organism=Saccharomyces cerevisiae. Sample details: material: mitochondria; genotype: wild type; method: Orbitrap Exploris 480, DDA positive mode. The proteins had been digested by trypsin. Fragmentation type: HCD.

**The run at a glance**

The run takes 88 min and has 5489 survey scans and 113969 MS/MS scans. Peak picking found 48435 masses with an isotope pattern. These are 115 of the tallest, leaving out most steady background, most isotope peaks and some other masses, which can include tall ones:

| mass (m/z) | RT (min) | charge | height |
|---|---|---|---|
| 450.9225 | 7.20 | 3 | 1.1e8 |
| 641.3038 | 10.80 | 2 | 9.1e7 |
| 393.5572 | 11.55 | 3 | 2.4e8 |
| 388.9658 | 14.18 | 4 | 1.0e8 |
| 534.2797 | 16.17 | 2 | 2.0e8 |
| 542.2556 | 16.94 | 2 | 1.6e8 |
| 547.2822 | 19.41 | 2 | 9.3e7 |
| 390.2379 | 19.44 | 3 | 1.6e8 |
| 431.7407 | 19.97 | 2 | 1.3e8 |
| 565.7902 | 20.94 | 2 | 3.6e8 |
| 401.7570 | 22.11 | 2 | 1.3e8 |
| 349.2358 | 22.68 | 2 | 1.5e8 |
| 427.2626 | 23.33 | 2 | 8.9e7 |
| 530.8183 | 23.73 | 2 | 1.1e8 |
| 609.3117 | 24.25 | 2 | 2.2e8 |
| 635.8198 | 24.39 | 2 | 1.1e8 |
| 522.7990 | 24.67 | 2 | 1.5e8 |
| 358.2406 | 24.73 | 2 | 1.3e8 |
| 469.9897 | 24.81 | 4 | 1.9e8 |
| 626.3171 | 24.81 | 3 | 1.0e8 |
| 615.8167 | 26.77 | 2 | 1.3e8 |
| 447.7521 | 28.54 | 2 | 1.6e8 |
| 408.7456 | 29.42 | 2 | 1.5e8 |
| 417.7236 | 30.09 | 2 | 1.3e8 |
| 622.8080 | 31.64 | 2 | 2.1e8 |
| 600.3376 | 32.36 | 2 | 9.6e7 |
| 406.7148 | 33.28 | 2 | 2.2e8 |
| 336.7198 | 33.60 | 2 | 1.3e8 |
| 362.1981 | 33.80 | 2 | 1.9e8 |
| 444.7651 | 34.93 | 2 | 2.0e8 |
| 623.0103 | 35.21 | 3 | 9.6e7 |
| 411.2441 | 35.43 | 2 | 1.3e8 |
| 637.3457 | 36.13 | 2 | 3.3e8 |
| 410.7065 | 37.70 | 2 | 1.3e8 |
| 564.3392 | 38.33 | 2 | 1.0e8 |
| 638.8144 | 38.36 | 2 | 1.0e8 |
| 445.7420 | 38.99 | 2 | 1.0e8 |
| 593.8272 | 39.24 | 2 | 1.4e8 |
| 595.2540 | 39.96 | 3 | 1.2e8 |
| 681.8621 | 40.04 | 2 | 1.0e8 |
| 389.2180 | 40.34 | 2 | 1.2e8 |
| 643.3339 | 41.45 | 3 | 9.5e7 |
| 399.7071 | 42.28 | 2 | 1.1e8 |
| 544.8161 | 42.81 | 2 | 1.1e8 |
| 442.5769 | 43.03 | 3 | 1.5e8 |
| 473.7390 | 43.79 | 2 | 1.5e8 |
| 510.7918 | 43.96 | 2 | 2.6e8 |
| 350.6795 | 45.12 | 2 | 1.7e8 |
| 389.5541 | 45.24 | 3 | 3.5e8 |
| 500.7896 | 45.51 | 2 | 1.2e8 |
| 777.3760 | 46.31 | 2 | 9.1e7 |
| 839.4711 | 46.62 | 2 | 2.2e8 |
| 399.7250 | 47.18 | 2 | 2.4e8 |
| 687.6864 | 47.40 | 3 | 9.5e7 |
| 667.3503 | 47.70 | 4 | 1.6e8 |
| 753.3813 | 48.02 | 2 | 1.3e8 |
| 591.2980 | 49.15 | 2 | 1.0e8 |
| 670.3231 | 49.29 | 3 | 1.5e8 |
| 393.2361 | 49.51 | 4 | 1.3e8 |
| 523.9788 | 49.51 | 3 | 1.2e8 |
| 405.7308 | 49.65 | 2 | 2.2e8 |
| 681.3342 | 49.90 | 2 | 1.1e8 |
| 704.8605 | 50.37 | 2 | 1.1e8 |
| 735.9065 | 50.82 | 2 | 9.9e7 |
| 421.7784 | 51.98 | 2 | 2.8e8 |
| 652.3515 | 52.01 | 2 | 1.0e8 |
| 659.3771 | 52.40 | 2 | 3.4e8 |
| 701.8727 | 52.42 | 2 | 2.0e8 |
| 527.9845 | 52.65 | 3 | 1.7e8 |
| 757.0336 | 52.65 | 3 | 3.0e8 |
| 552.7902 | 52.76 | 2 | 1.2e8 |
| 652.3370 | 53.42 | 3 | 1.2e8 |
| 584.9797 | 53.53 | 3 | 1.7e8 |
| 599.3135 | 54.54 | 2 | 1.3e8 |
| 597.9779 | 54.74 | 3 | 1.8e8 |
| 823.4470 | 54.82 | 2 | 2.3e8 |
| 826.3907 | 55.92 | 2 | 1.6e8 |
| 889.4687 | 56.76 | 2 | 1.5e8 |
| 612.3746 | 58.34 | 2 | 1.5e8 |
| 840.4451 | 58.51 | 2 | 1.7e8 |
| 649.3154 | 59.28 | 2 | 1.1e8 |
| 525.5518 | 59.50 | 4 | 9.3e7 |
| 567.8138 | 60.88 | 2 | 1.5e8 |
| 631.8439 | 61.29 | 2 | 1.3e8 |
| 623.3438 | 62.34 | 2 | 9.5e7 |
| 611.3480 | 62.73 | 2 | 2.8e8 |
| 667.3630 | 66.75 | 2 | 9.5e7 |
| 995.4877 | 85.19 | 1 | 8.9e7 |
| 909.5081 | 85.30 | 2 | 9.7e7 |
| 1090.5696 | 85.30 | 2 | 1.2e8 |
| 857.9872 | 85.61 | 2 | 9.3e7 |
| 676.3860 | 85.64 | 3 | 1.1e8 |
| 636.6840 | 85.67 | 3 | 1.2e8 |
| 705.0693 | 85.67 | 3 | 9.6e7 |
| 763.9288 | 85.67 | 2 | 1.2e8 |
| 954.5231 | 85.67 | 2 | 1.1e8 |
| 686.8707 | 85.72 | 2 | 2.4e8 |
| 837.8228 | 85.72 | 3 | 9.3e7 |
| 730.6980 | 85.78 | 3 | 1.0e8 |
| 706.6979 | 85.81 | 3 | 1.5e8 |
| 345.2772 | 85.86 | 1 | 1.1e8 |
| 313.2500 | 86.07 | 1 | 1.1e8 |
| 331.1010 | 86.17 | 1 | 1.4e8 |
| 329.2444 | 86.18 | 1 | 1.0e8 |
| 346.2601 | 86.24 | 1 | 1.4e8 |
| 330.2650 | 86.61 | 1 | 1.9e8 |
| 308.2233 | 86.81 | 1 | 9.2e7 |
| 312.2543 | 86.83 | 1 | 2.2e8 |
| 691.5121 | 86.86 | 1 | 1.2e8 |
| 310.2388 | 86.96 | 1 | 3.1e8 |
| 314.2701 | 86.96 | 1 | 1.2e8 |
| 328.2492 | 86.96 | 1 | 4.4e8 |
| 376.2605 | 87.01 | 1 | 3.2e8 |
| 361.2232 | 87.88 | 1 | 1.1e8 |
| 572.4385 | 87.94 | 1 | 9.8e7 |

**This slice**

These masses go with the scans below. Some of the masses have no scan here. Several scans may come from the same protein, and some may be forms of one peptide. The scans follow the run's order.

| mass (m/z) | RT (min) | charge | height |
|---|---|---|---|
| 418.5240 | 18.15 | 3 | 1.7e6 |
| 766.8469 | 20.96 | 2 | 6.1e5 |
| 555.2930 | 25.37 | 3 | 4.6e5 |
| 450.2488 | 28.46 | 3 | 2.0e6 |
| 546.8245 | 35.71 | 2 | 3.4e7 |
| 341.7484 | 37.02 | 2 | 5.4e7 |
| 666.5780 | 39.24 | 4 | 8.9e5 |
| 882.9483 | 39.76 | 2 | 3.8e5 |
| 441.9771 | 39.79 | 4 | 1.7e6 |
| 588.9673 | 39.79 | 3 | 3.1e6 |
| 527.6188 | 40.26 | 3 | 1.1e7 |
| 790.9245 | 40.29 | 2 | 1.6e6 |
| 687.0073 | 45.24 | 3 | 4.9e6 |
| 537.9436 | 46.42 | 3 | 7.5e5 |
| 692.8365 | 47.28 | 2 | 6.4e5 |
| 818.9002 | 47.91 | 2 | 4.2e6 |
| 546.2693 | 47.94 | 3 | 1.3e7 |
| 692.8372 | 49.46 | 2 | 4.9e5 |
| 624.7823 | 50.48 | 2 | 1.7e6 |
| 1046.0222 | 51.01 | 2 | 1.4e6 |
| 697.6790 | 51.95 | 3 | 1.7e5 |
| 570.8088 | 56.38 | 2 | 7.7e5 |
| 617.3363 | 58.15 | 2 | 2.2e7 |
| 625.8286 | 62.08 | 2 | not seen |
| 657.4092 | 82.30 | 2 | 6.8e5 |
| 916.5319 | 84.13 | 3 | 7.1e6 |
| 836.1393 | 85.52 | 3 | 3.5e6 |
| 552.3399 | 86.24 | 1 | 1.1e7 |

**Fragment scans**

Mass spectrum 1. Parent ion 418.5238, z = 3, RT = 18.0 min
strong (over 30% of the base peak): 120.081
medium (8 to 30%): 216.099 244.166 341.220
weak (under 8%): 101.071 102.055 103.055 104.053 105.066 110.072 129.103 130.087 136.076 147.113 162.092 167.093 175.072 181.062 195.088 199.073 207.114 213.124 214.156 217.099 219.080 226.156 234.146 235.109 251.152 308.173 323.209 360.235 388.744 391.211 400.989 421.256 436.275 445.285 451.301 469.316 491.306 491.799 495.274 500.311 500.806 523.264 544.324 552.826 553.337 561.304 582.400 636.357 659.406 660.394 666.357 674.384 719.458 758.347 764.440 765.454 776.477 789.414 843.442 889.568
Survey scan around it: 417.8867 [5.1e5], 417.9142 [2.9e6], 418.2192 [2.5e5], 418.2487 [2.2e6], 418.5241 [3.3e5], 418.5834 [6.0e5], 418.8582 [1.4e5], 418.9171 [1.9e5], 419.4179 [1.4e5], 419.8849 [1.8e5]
Assignments:
147.113 y1
561.304 y4
674.384 y5
789.414 y6
129.103 y1-H2O
130.087 y1-NH3
219.080 a2
102.055 Imm-E
104.053 Imm-M
Best candidate: MDSMDLEREK
Posterior probability: 0.90
From: Elongation factor G, mitochondrial (MEF1, P25039)

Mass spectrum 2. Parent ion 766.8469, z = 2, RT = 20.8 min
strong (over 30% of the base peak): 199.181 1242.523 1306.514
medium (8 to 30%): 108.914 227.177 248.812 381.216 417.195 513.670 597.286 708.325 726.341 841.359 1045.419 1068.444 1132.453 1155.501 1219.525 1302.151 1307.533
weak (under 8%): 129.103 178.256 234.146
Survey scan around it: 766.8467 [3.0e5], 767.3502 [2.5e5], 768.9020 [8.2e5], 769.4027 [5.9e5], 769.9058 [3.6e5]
Assignments:
234.146 y2
381.216 y3
597.286 y5
726.341 y6
841.359 y7
1045.419 y9
1132.453 y10
1306.514 y12
227.177 b2
129.103 y1-H2O
708.325 y6-H2O
1242.523 y12-CH4SO
199.181 a2
Best candidate: IISSSGM(+15.99)DESEFSK
Posterior probability: 0.99
From: ATPase expression protein 2, mitochondrial (AEP2, P22136)

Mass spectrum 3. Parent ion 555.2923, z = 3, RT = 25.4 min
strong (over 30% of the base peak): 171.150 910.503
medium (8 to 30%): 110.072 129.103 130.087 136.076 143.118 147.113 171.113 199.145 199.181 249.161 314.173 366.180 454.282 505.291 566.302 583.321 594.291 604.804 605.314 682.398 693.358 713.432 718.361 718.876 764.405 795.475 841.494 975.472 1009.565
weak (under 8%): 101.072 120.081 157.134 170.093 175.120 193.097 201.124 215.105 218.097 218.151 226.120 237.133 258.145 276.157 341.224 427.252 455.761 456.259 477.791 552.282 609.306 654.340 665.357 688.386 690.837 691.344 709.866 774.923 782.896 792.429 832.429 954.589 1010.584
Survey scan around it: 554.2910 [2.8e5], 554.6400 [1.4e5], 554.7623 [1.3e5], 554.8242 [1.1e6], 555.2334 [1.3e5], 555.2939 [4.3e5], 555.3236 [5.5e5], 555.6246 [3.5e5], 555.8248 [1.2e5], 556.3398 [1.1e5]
Assignments:
147.113 y1
276.157 y2
688.386 y6
975.472 y9
552.282 y10++
609.306 y11++
690.837 y12++
782.896 y14++
171.113 b2
129.103 y1-H2O
130.087 y1-NH3
258.145 y2-H2O
143.118 a2
832.429 precursor++
136.076 Imm-Y
691.344 y12++ isotope
Best candidate: VAIYNKGDN(+0.98)GEIIEK
Posterior probability: 0.95
From: Elongation factor G, mitochondrial (MEF1, P25039)

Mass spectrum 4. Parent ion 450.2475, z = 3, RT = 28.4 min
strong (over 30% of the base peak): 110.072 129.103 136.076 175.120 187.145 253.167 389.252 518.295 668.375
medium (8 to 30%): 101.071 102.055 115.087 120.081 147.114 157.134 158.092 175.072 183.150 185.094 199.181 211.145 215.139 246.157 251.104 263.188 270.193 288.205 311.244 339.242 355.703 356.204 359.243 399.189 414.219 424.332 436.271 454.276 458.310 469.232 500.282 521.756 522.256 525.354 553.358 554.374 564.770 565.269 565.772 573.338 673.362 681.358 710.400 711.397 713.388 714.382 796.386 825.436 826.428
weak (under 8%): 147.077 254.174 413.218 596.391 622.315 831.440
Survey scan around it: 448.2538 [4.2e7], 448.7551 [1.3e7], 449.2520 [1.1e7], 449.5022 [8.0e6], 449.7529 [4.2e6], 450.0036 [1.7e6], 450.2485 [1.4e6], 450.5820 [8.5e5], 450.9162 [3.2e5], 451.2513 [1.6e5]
Assignments:
175.120 y1
288.205 y2
389.252 y3
518.295 y4
681.358 y5
796.386 y6
270.193 b2
454.276 b4
668.375 b6
831.440 b7
158.092 y1-NH3
500.282 y4-H2O
253.167 b2-NH3
436.271 b4-H2O
185.094 internal-PS
187.145 internal-TL-CO
215.139 internal-TL
399.189 internal-PSVD
102.055 Imm-E
136.076 Imm-Y
Best candidate: LRPSVDYETLR
Posterior probability: 0.99
From: ATPase expression protein 2, mitochondrial (AEP2, P22136)

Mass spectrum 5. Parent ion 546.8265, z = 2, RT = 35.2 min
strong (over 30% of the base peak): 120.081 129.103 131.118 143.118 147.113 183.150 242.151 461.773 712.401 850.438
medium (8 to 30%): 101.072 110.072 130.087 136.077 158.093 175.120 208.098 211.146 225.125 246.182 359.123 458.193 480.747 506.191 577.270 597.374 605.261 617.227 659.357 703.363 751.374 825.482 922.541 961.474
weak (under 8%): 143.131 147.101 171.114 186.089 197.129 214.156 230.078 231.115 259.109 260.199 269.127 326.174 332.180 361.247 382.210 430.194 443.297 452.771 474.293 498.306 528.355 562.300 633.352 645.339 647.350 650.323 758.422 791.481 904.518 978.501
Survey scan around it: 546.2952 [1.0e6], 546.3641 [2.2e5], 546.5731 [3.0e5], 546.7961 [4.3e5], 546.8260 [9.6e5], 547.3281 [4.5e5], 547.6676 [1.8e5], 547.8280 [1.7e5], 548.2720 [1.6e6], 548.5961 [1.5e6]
Assignments:
147.113 y1
260.199 y2
361.247 y3
498.306 y4
597.374 y5
712.401 y6
825.482 y7
922.541 y8
461.773 y8++
171.114 b2
129.103 y1-H2O
130.087 y1-NH3
452.771 y8-H2O++
143.118 a2
326.174 internal-PID
562.300 internal-PIDVH
110.072 Imm-H
Best candidate: GIPIDVHTLK
Posterior probability: 0.99
From: ATPase expression protein 2, mitochondrial (AEP2, P22136)

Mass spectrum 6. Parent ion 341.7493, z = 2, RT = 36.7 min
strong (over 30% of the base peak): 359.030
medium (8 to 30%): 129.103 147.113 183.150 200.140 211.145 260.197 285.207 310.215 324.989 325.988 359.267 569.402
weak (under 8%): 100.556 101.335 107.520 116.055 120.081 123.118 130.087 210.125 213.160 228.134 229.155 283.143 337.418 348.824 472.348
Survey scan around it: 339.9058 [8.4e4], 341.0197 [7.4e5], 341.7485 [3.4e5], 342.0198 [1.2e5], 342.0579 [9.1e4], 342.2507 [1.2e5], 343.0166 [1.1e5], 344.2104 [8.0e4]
Assignments: no assignments
Best candidate: no peptide assigned

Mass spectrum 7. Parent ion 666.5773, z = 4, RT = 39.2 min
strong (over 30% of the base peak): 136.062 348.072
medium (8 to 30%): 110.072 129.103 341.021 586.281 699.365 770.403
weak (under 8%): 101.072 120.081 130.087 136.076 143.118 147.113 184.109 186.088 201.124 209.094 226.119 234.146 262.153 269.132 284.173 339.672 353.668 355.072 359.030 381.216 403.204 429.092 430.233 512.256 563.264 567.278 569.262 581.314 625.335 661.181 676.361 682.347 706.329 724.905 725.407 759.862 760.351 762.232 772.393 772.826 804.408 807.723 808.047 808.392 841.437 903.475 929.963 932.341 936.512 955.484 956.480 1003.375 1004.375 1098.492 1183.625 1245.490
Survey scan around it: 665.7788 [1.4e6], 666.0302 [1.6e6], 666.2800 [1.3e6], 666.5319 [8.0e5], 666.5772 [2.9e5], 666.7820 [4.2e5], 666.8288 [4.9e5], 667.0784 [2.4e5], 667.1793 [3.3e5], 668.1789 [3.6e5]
Assignments:
147.113 y1
234.146 y2
381.216 y3
512.256 y4
625.335 y5
1098.492 y9
929.963 y15++
807.723 y20+++
569.262 b5
706.329 b6
353.668 b6++
403.204 b7++
269.132 b7+++
129.103 y1-H2O
130.087 y1-NH3
226.119 b2-NH3
101.072 Imm-Q
110.072 Imm-H
120.081 Imm-F
136.076 Imm-Y
Best candidate: NKPNDHVLQVYEKDNEDIMFSK
Posterior probability: 0.90
From: Probable proline--tRNA ligase, mitochondrial (AIM10, P39965)

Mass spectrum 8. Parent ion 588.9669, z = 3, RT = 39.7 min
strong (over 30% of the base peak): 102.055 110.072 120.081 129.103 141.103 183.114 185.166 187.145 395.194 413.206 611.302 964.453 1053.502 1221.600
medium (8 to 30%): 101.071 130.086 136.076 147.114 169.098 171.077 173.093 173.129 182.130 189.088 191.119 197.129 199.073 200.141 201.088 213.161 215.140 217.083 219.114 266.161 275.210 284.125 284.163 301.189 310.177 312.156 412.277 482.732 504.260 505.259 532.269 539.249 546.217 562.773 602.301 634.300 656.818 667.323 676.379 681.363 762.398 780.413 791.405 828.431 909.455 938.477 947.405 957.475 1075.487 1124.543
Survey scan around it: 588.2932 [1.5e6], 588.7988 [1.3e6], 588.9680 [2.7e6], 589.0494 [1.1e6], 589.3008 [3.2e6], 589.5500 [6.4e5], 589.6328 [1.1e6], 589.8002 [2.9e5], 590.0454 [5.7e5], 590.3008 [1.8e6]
Assignments:
147.114 y1
275.210 y2
676.379 y5
791.405 y6
938.477 y7
1053.502 y8
1124.543 y9
562.773 y9++
1221.600 y10
611.302 y10++
217.083 b2
129.103 y1-H2O
130.086 y1-NH3
602.301 y10-H2O++
199.073 b2-H2O
312.156 b3-H2O
413.206 b4-H2O
102.055 a1
189.088 a2
141.103 internal-PA-CO
169.098 internal-PA
187.145 internal-IT-CO
197.129 internal-IT-H2O
215.140 internal-IT
266.161 internal-HK
284.125 internal-PAD
110.072 Imm-H
120.081 Imm-F
136.076 Imm-Y
Best candidate: ESITIPADFDYTHKK
Posterior probability: 0.99
From: Elongation factor G, mitochondrial (MEF1, P25039)
Likely interfering peptide: QVAEELGIHSHELELYGHYK [z=4] - y2 310.177, y4 504.260, y5 667.323, y6 780.413, y7 909.455

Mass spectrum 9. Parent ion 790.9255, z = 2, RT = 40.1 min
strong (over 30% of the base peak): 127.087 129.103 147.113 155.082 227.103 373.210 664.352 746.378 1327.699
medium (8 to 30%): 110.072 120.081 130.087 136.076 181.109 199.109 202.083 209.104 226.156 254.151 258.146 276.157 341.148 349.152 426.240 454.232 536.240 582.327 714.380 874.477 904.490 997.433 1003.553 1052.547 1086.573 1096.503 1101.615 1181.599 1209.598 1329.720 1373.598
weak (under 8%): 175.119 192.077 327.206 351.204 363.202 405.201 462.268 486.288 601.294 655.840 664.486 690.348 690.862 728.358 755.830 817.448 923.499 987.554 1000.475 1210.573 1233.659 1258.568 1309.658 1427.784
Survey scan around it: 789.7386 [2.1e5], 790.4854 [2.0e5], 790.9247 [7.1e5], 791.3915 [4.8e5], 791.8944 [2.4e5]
Assignments:
147.113 y1
276.157 y2
405.201 y3
536.240 y4
746.378 y6
874.477 y7
987.554 y8
1327.699 y11
664.352 y11++
155.082 b2
254.151 b3
351.204 b4
129.103 y1-H2O
130.087 y1-NH3
258.146 y2-H2O
655.840 y11-NH3++
690.348 b7-NH3
127.087 a2
226.156 a3
199.109 internal-PE-CO
227.103 internal-PE
341.148 internal-PEN
454.232 internal-PENL
582.327 internal-PENLK
Best candidate: GPVPENLKPLMEEK
Posterior probability: 0.99
From: Elongation factor G, mitochondrial (MEF1, P25039)
Likely interfering peptide: EDADFVSNQIVTSR [z=2] - y1 175.119, y3 363.202, y4 462.268, y8 904.490, y9 1003.553

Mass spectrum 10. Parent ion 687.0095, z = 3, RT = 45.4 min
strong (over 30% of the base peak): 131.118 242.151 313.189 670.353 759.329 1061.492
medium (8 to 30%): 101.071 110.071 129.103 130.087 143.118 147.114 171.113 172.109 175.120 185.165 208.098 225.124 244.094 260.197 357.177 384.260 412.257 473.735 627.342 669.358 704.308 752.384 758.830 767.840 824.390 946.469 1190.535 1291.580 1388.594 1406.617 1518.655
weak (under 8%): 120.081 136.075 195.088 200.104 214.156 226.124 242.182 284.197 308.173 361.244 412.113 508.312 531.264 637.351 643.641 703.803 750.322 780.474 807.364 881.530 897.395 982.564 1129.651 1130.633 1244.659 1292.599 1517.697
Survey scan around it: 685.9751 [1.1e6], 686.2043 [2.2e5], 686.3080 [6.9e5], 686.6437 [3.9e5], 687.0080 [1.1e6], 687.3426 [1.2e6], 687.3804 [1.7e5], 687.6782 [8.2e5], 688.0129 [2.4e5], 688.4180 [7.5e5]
Assignments:
147.114 y1
260.197 y2
361.244 y3
508.312 y4
637.351 y5
752.384 y6
946.469 y8
473.735 y8++
1061.492 y9
1190.535 y10
1291.580 y11
1406.617 y12
703.803 y12++
767.840 y13++
824.390 y14++
242.151 b2
313.189 b3
412.257 b4
129.103 y1-H2O
130.087 y1-NH3
1388.594 y12-H2O
758.830 y13-H2O++
759.329 y13-NH3++
225.124 b2-NH3
214.156 a2
384.260 a4
143.118 internal-AV-CO
171.113 internal-AV
172.109 internal-QA-CO
195.088 internal-GH
200.104 internal-QA
244.094 internal-QD
284.197 internal-AVI
357.177 internal-IQD
101.071 Imm-Q
110.071 Imm-H
120.081 Imm-F
704.308 y12++ isotope
Best candidate: LQAVIQDTEN(+0.98)GHDEFTLK
Posterior probability: 0.99
From: Elongation factor G, mitochondrial (MEF1, P25039)

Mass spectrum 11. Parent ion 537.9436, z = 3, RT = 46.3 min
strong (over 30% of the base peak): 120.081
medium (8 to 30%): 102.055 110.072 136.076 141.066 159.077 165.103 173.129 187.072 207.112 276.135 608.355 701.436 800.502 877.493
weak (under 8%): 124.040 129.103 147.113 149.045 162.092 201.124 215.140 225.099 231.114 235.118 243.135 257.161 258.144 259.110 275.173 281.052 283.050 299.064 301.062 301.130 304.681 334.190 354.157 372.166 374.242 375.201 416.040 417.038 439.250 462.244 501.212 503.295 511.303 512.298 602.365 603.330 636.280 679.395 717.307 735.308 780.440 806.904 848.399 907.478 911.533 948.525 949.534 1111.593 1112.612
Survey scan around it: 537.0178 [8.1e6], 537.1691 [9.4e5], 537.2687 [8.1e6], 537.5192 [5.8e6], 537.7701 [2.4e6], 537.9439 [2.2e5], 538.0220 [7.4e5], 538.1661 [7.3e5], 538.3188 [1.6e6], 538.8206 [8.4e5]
Assignments:
147.113 y1
275.173 y2
374.242 y3
511.303 y4
608.355 y5
304.681 y5++
679.395 y6
780.440 y7
877.493 y8
439.250 y8++
948.525 y9
1111.593 y10
501.212 b4
735.308 b6
129.103 y1-H2O
257.161 y2-H2O
258.144 y2-NH3
259.110 b2-H2O
717.307 b6-H2O
102.055 a1
225.099 internal-SH
235.118 internal-PH
301.130 internal-HY
334.190 internal-PHV
354.157 internal-FSH-H2O
372.166 internal-FSH
603.330 internal-PTAPHV
110.072 Imm-H
120.081 Imm-F
136.076 Imm-Y
949.534 y9 isotope
Best candidate: EFSHYAPTAPHVQK
Posterior probability: 0.90
From: Elongation factor G, mitochondrial (MEF1, P25039)

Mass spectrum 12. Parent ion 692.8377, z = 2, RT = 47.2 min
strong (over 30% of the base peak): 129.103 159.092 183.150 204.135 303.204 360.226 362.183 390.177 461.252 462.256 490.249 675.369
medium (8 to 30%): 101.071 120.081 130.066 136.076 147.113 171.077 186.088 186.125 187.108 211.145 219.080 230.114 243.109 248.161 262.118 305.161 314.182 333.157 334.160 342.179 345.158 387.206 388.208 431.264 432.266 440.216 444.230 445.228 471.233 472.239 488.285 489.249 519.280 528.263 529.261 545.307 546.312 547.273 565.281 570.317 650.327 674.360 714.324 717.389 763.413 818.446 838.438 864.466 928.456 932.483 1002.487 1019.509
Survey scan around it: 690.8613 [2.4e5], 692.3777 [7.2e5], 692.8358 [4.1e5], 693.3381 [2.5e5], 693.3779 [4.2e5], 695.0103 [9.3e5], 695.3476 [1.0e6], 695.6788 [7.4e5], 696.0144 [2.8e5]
Assignments:
714.324 y5
928.456 y7
650.327 y5-CH4SO
763.413 y6-CH4SO
219.080 a2
101.071 Imm-Q
136.076 Imm-Y
Best candidate: DMPITIYQM(+15.99)TR
Posterior probability: 0.60
From: Probable proline--tRNA ligase, mitochondrial (AIM10, P39965), if the peptide is right

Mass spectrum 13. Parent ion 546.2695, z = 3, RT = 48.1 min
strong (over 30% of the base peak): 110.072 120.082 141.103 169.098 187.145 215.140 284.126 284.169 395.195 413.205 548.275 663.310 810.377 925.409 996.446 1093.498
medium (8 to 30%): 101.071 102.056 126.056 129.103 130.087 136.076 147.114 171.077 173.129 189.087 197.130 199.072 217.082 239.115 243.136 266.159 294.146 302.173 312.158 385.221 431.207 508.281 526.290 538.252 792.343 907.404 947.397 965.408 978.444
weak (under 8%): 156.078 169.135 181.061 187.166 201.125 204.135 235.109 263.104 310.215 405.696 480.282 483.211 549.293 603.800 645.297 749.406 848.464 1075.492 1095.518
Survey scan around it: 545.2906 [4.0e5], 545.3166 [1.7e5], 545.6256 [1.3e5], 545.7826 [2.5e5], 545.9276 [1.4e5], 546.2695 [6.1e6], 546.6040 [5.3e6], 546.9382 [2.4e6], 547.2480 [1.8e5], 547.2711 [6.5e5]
Against scan 8, the neutral mass is about 128.09 Da lighter. Shared peaks include that scan's b2 and y1. Shifted by that mass: scan 8's y6 to 663.310 (y5 here), y7 to 810.377 (y6 here), y8 to 925.409 (y7 here), y9 to 996.446 (y8 here), y10 to 1093.498 (y9 here).
Assignments:
147.114 y1
284.169 y2
385.221 y3
663.310 y5
810.377 y6
405.696 y6++
925.409 y7
996.446 y8
1093.498 y9
603.800 y10++
217.082 b2
431.207 b4
129.103 y1-H2O
130.087 y1-NH3
266.159 y2-H2O
645.297 y5-H2O
907.404 y7-H2O
978.444 y8-H2O
1075.492 y9-H2O
538.252 y9-H2O++
199.072 b2-H2O
312.158 b3-H2O
413.205 b4-H2O
526.290 b5-H2O
102.056 a1
189.087 a2
302.173 a3
141.103 internal-PA-CO
169.098 internal-PA
173.129 internal-SI-CO
187.145 internal-IT-CO
197.130 internal-IT-H2O
201.125 internal-SI
215.140 internal-IT
235.109 internal-DF-CO
239.115 internal-TH
263.104 internal-DF
284.126 internal-PAD
110.072 Imm-H
120.082 Imm-F
136.076 Imm-Y
Best candidate: ESITIPADFDYTHK
Posterior probability: 0.99
From: Elongation factor G, mitochondrial (MEF1, P25039)

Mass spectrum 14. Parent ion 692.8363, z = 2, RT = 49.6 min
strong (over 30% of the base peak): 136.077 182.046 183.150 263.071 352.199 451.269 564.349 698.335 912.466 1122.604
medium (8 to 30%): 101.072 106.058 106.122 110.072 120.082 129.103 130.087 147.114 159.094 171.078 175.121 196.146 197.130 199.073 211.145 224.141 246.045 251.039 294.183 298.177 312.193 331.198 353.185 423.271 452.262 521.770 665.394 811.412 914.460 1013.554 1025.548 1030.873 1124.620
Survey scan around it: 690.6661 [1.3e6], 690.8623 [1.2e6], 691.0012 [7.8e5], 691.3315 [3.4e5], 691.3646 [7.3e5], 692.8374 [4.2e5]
Assignments:
175.121 y1
698.335 y5
811.412 y6
912.466 y7
1025.548 y8
1122.604 y9
263.071 b2
199.073 b2-CH4SO
914.460 b8-CH4SO
294.183 internal-PIT-H2O
312.193 internal-PIT
101.072 Imm-Q
136.077 Imm-Y
Best candidate: DM(+15.99)PITIYQMTR
Posterior probability: 0.99
From: Probable proline--tRNA ligase, mitochondrial (AIM10, P39965)

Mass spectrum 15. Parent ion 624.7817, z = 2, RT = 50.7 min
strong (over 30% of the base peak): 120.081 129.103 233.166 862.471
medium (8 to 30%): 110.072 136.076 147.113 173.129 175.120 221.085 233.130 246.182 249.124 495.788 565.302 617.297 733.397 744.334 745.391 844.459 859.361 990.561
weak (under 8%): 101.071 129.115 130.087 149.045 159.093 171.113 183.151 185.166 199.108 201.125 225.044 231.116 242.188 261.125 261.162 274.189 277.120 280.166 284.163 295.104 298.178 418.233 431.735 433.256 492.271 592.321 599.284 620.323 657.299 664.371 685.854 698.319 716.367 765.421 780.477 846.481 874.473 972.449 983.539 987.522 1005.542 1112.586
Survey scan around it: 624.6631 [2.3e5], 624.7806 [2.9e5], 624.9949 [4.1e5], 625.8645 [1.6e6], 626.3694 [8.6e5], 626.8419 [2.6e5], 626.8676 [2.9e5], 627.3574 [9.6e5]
Assignments:
175.120 y1
657.299 y5
744.334 y6
859.361 y7
972.449 y8
277.120 b2
249.124 a2
120.081 Imm-F
129.115 Imm-R
136.076 Imm-Y
Best candidate: EFIDSYGFDR
Posterior probability: 0.99
From: ATPase expression protein 2, mitochondrial (AEP2, P22136)

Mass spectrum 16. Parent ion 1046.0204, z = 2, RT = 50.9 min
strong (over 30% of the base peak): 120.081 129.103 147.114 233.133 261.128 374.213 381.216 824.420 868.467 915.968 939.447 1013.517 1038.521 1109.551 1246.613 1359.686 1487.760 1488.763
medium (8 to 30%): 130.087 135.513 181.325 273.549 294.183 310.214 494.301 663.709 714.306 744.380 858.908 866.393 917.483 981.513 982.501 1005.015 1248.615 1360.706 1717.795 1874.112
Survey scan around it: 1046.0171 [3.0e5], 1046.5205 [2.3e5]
Assignments:
147.114 y1
294.183 y2
381.216 y3
494.301 y4
824.420 y7
939.447 y8
1038.521 y9
1109.551 y10
1246.613 y11
1487.760 y14
744.380 y14++
261.128 b2
374.213 b3
129.103 y1-H2O
130.087 y1-NH3
310.214 b3-CH4SO
1248.615 b12-H2O
233.133 a2
1013.517 precursor-CH4SO++
120.081 Imm-F
1488.763 y14 isotope
Best candidate: M(+15.99)LINDGAIHAVDSNELSFK at M+1
Posterior probability: 0.98
From: Elongation factor G, mitochondrial (MEF1, P25039)

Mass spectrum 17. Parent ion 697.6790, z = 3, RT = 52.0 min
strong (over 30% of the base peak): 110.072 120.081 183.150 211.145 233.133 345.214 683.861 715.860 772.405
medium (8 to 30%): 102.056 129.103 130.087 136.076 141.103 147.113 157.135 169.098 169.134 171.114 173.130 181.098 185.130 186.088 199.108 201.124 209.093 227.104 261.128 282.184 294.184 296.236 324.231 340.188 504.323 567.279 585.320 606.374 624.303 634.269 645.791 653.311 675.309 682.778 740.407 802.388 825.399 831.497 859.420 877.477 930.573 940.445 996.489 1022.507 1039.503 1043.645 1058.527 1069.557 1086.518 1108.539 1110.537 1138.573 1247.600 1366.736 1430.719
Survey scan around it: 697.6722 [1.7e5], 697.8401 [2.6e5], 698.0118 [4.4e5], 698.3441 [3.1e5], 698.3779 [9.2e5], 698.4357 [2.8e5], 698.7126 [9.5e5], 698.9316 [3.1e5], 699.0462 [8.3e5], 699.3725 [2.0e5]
Assignments:
147.113 y1
294.184 y2
825.399 y7
1039.503 y9
1110.537 y10
1247.600 y11
624.303 y11++
802.388 y15++
261.128 b2
129.103 y1-H2O
130.087 y1-NH3
233.133 a2
102.056 Imm-E
110.072 Imm-H
120.081 Imm-F
Best candidate: M(+15.99)LINDGAIHAVDSN(+0.98)ELSFK
Posterior probability: 0.90
From: Elongation factor G, mitochondrial (MEF1, P25039)

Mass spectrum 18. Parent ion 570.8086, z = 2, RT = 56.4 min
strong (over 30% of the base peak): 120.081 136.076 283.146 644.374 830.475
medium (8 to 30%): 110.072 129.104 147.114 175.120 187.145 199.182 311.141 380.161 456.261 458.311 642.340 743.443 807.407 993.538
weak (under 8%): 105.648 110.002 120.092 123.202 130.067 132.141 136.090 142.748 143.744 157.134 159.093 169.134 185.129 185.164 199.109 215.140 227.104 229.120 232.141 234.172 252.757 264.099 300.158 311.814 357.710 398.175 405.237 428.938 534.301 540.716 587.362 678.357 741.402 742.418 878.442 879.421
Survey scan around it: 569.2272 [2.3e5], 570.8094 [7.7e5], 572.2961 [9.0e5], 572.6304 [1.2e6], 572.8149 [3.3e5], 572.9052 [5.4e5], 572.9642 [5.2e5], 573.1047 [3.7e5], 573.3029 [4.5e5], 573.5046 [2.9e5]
Assignments:
175.120 y1
232.141 y2
458.311 y4
644.374 y6
743.443 y7
830.475 y8
993.538 y9
311.141 b2
398.175 b3
380.161 b3-H2O
283.146 a2
300.158 internal-GEI
120.081 Imm-F
136.076 Imm-Y
Best candidate: FYSVGEIIGR
Posterior probability: 0.99
From: ATP synthase subunit g, mitochondrial (ATP20, Q12233)

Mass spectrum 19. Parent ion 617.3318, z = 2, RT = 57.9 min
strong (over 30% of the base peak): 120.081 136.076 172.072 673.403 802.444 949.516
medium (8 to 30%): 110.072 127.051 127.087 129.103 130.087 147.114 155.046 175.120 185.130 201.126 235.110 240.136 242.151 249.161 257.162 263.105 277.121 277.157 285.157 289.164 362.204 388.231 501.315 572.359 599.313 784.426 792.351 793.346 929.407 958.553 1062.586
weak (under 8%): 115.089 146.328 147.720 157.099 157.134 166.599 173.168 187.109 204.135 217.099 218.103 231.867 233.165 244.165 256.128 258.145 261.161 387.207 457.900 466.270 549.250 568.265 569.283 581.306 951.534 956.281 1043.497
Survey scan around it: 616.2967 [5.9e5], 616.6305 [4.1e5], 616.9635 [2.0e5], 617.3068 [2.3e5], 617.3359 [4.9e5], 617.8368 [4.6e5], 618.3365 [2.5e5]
Assignments:
175.120 y1
289.164 y3
388.231 y4
501.315 y5
572.359 y6
673.403 y7
802.444 y8
949.516 y9
1062.586 y10
172.072 b2
285.157 b3
784.426 y8-H2O
155.046 b2-NH3
257.162 a3
129.103 internal-VG-CO
157.099 internal-VG
157.134 internal-AI-CO
185.130 internal-AI
233.165 internal-IF-CO
261.161 internal-IF
277.121 internal-FE
120.081 Imm-F
Best candidate: GNIFETAIVGGR
Posterior probability: 0.90
From: Elongation factor G, mitochondrial (MEF1, P25039)

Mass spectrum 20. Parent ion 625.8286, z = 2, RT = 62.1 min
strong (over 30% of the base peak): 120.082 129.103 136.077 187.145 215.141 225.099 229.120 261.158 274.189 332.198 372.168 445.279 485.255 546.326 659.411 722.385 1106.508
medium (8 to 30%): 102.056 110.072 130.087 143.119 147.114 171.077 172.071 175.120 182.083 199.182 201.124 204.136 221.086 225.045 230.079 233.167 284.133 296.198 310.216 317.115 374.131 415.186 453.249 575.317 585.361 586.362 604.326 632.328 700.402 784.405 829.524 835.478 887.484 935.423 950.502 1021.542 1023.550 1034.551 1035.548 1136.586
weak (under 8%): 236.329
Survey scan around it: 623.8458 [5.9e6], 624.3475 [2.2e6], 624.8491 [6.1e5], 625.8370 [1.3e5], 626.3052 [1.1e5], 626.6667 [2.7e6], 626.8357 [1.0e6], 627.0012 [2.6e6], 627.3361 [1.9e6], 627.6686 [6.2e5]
Assignments:
175.120 y1
274.189 y2
575.317 y5
722.385 y6
835.478 y7
950.502 y8
1021.542 y9
229.120 b2
415.186 b4
201.124 a2
120.082 Imm-F
Best candidate: LDADIFSVDVR at M+1
Posterior probability: 0.99
From: Ethanol acetyltransferase 1 (EAT1, P53208)

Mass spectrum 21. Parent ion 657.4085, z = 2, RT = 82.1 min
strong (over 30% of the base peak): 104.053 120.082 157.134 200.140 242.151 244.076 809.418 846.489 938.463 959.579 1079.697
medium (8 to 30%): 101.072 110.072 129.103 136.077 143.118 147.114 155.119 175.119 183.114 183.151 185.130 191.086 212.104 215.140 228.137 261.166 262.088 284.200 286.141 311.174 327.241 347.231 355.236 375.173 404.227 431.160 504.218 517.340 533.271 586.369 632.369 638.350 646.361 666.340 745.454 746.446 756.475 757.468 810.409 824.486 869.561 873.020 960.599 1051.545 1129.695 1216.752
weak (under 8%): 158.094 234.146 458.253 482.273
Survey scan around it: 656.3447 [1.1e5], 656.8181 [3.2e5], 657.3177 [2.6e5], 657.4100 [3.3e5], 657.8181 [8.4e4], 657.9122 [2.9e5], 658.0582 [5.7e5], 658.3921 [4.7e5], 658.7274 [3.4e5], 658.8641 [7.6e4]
Assignments:
147.114 y1
234.146 y2
347.231 y3
517.340 y5
632.369 y6
745.454 y7
846.489 y8
959.579 y9
1129.695 y11
185.130 b2
242.151 b3
355.236 b4
129.103 y1-H2O
157.134 a2
327.241 a4
284.200 internal-LGL
286.141 internal-LDG
Best candidate: ALGLLTLDGIISK
Posterior probability: 0.99
From: Mitochondrial outer membrane protein OM14 (OM14, P38325)

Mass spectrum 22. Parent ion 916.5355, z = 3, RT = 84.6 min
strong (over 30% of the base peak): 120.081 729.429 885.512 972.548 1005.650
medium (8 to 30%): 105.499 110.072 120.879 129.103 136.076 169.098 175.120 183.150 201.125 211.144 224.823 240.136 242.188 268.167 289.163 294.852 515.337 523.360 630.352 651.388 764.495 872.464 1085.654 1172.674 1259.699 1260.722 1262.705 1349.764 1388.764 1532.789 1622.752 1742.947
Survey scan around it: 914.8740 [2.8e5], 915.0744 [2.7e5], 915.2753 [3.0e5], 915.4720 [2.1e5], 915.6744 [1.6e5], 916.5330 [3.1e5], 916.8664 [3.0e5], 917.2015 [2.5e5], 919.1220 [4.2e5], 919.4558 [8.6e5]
Assignments:
175.120 y1
289.163 y2
515.337 y4
630.352 y5
729.429 y6
885.512 y8
972.548 y9
1172.674 y11
1259.699 y12
1388.764 y13
1532.789 y15
1742.947 y17
242.188 b2
523.360 b5
764.495 b8
1005.650 b10
1085.654 b11-NH3
169.098 internal-PA
183.150 internal-IP-CO
201.125 internal-SL
211.144 internal-IP
240.136 internal-PAA
268.167 internal-PIG
Best candidate: LKIPAAAVQIPIGSESSLSGVVDLINR
Posterior probability: 0.99
From: Elongation factor G, mitochondrial (MEF1, P25039)

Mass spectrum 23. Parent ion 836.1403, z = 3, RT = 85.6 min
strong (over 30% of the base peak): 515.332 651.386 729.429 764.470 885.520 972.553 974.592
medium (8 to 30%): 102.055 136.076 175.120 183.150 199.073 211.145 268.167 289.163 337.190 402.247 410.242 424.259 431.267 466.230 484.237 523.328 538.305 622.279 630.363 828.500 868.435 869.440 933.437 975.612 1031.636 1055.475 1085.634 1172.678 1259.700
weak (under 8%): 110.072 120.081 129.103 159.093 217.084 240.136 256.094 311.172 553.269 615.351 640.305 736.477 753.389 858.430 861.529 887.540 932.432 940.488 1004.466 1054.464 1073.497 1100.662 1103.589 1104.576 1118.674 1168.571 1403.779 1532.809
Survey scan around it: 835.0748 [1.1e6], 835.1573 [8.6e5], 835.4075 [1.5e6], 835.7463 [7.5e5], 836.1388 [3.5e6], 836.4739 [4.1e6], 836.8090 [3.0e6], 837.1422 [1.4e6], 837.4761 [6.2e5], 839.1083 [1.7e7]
Relative to scan 22, the neutral mass is about 241.19 Da lighter. The peaks in common include scan 22's y4, y5, y6, y8, y9, y11, y12 and y15. Moved by the same mass: that scan's b10 to 764.470 (b8 here).
Assignments:
175.120 y1
289.163 y2
402.247 y3
515.332 y4
630.363 y5
729.429 y6
828.500 y7
885.520 y8
972.553 y9
1085.634 y10
1172.678 y11
1259.700 y12
1532.809 y15
211.145 b2
424.259 b5
523.328 b6
651.386 b7
764.470 b8
861.529 b9
1031.636 b11
1118.674 b12
1100.662 b12-H2O
1403.779 b15-H2O
183.150 a2
736.477 a8
199.073 internal-SE-H2O
217.084 internal-SE
240.136 internal-PAA
268.167 internal-PIG
311.172 internal-PAAA
410.242 internal-PAAAV
538.305 internal-PAAAVQ
102.055 Imm-E
Best candidate: IPAAAVQIPIGSESSLSGVVDLINR
Posterior probability: 0.99
From: Elongation factor G, mitochondrial (MEF1, P25039)

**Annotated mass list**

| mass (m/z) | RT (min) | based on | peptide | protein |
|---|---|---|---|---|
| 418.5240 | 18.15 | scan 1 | MDSMDLEREK | MEF1 |
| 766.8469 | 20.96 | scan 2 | IISSSGM(+15.99)DESEFSK | AEP2 |
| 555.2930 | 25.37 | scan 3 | VAIYNKGDN(+0.98)GEIIEK | MEF1 |
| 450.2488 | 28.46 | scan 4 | LRPSVDYETLR | AEP2 |
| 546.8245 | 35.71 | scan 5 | GIPIDVHTLK | AEP2 |
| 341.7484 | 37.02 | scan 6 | unassigned | - |
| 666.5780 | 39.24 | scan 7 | NKPNDHVLQVYEKDNEDIMFSK | AIM10 |
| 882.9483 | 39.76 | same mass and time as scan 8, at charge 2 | ESITIPADFDYTHKK | MEF1 |
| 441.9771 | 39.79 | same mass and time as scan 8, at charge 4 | ESITIPADFDYTHKK | MEF1 |
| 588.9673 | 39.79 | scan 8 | ESITIPADFDYTHKK | MEF1 |
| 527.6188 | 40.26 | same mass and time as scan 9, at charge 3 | GPVPENLKPLMEEK | MEF1 |
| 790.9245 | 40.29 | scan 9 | GPVPENLKPLMEEK | MEF1 |
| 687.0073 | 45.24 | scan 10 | LQAVIQDTEN(+0.98)GHDEFTLK | MEF1 |
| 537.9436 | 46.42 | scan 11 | EFSHYAPTAPHVQK | MEF1 |
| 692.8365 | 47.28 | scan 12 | DMPITIYQM(+15.99)TR (uncertain) | AIM10, if the peptide is right |
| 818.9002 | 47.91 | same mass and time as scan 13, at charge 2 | ESITIPADFDYTHK | MEF1 |
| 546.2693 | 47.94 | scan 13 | ESITIPADFDYTHK | MEF1 |
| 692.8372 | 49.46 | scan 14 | DM(+15.99)PITIYQMTR | AIM10 |
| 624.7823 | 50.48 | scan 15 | EFIDSYGFDR | AEP2 |
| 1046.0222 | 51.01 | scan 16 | M(+15.99)LINDGAIHAVDSNELSFK at M+1 | MEF1 |
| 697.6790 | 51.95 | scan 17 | M(+15.99)LINDGAIHAVDSN(+0.98)ELSFK | MEF1 |
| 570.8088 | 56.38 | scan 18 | FYSVGEIIGR | ATP20 |
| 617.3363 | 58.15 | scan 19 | GNIFETAIVGGR | MEF1 |
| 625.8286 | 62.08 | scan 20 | LDADIFSVDVR at M+1 | EAT1 |
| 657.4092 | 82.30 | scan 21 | ALGLLTLDGIISK | OM14 |
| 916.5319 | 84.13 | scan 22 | LKIPAAAVQIPIGSESSLSGVVDLINR | MEF1 |
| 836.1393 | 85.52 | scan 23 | IPAAAVQIPIGSESSLSGVVDLINR | MEF1 |
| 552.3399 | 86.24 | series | likely a PEG-type polymer or detergent, in a series 44.026 Da apart in neutral mass | - |

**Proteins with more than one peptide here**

- Scans 1, 3, 8, 9, 10, 11, 13, 16, 17, 19, 22 and 23: 11 peptides of Elongation factor G, mitochondrial (MEF1, P25039). These scans cover residues 113-122, 222-277, 547-561, 585-596, 628-646, 690-707 and 735-748 of its 761 residues.
- Scans 2, 4, 5 and 15: 4 peptides of ATPase expression protein 2, mitochondrial (AEP2, P22136). These scans cover residues 94-103, 105-118, 445-455 and 518-527 of its 580 residues.
- Scans 7 and 14: 2 peptides of Probable proline--tRNA ligase, mitochondrial (AIM10, P39965). These scans cover residues 133-143 and 299-320 of its 576 residues. Scan 12 may belong here too.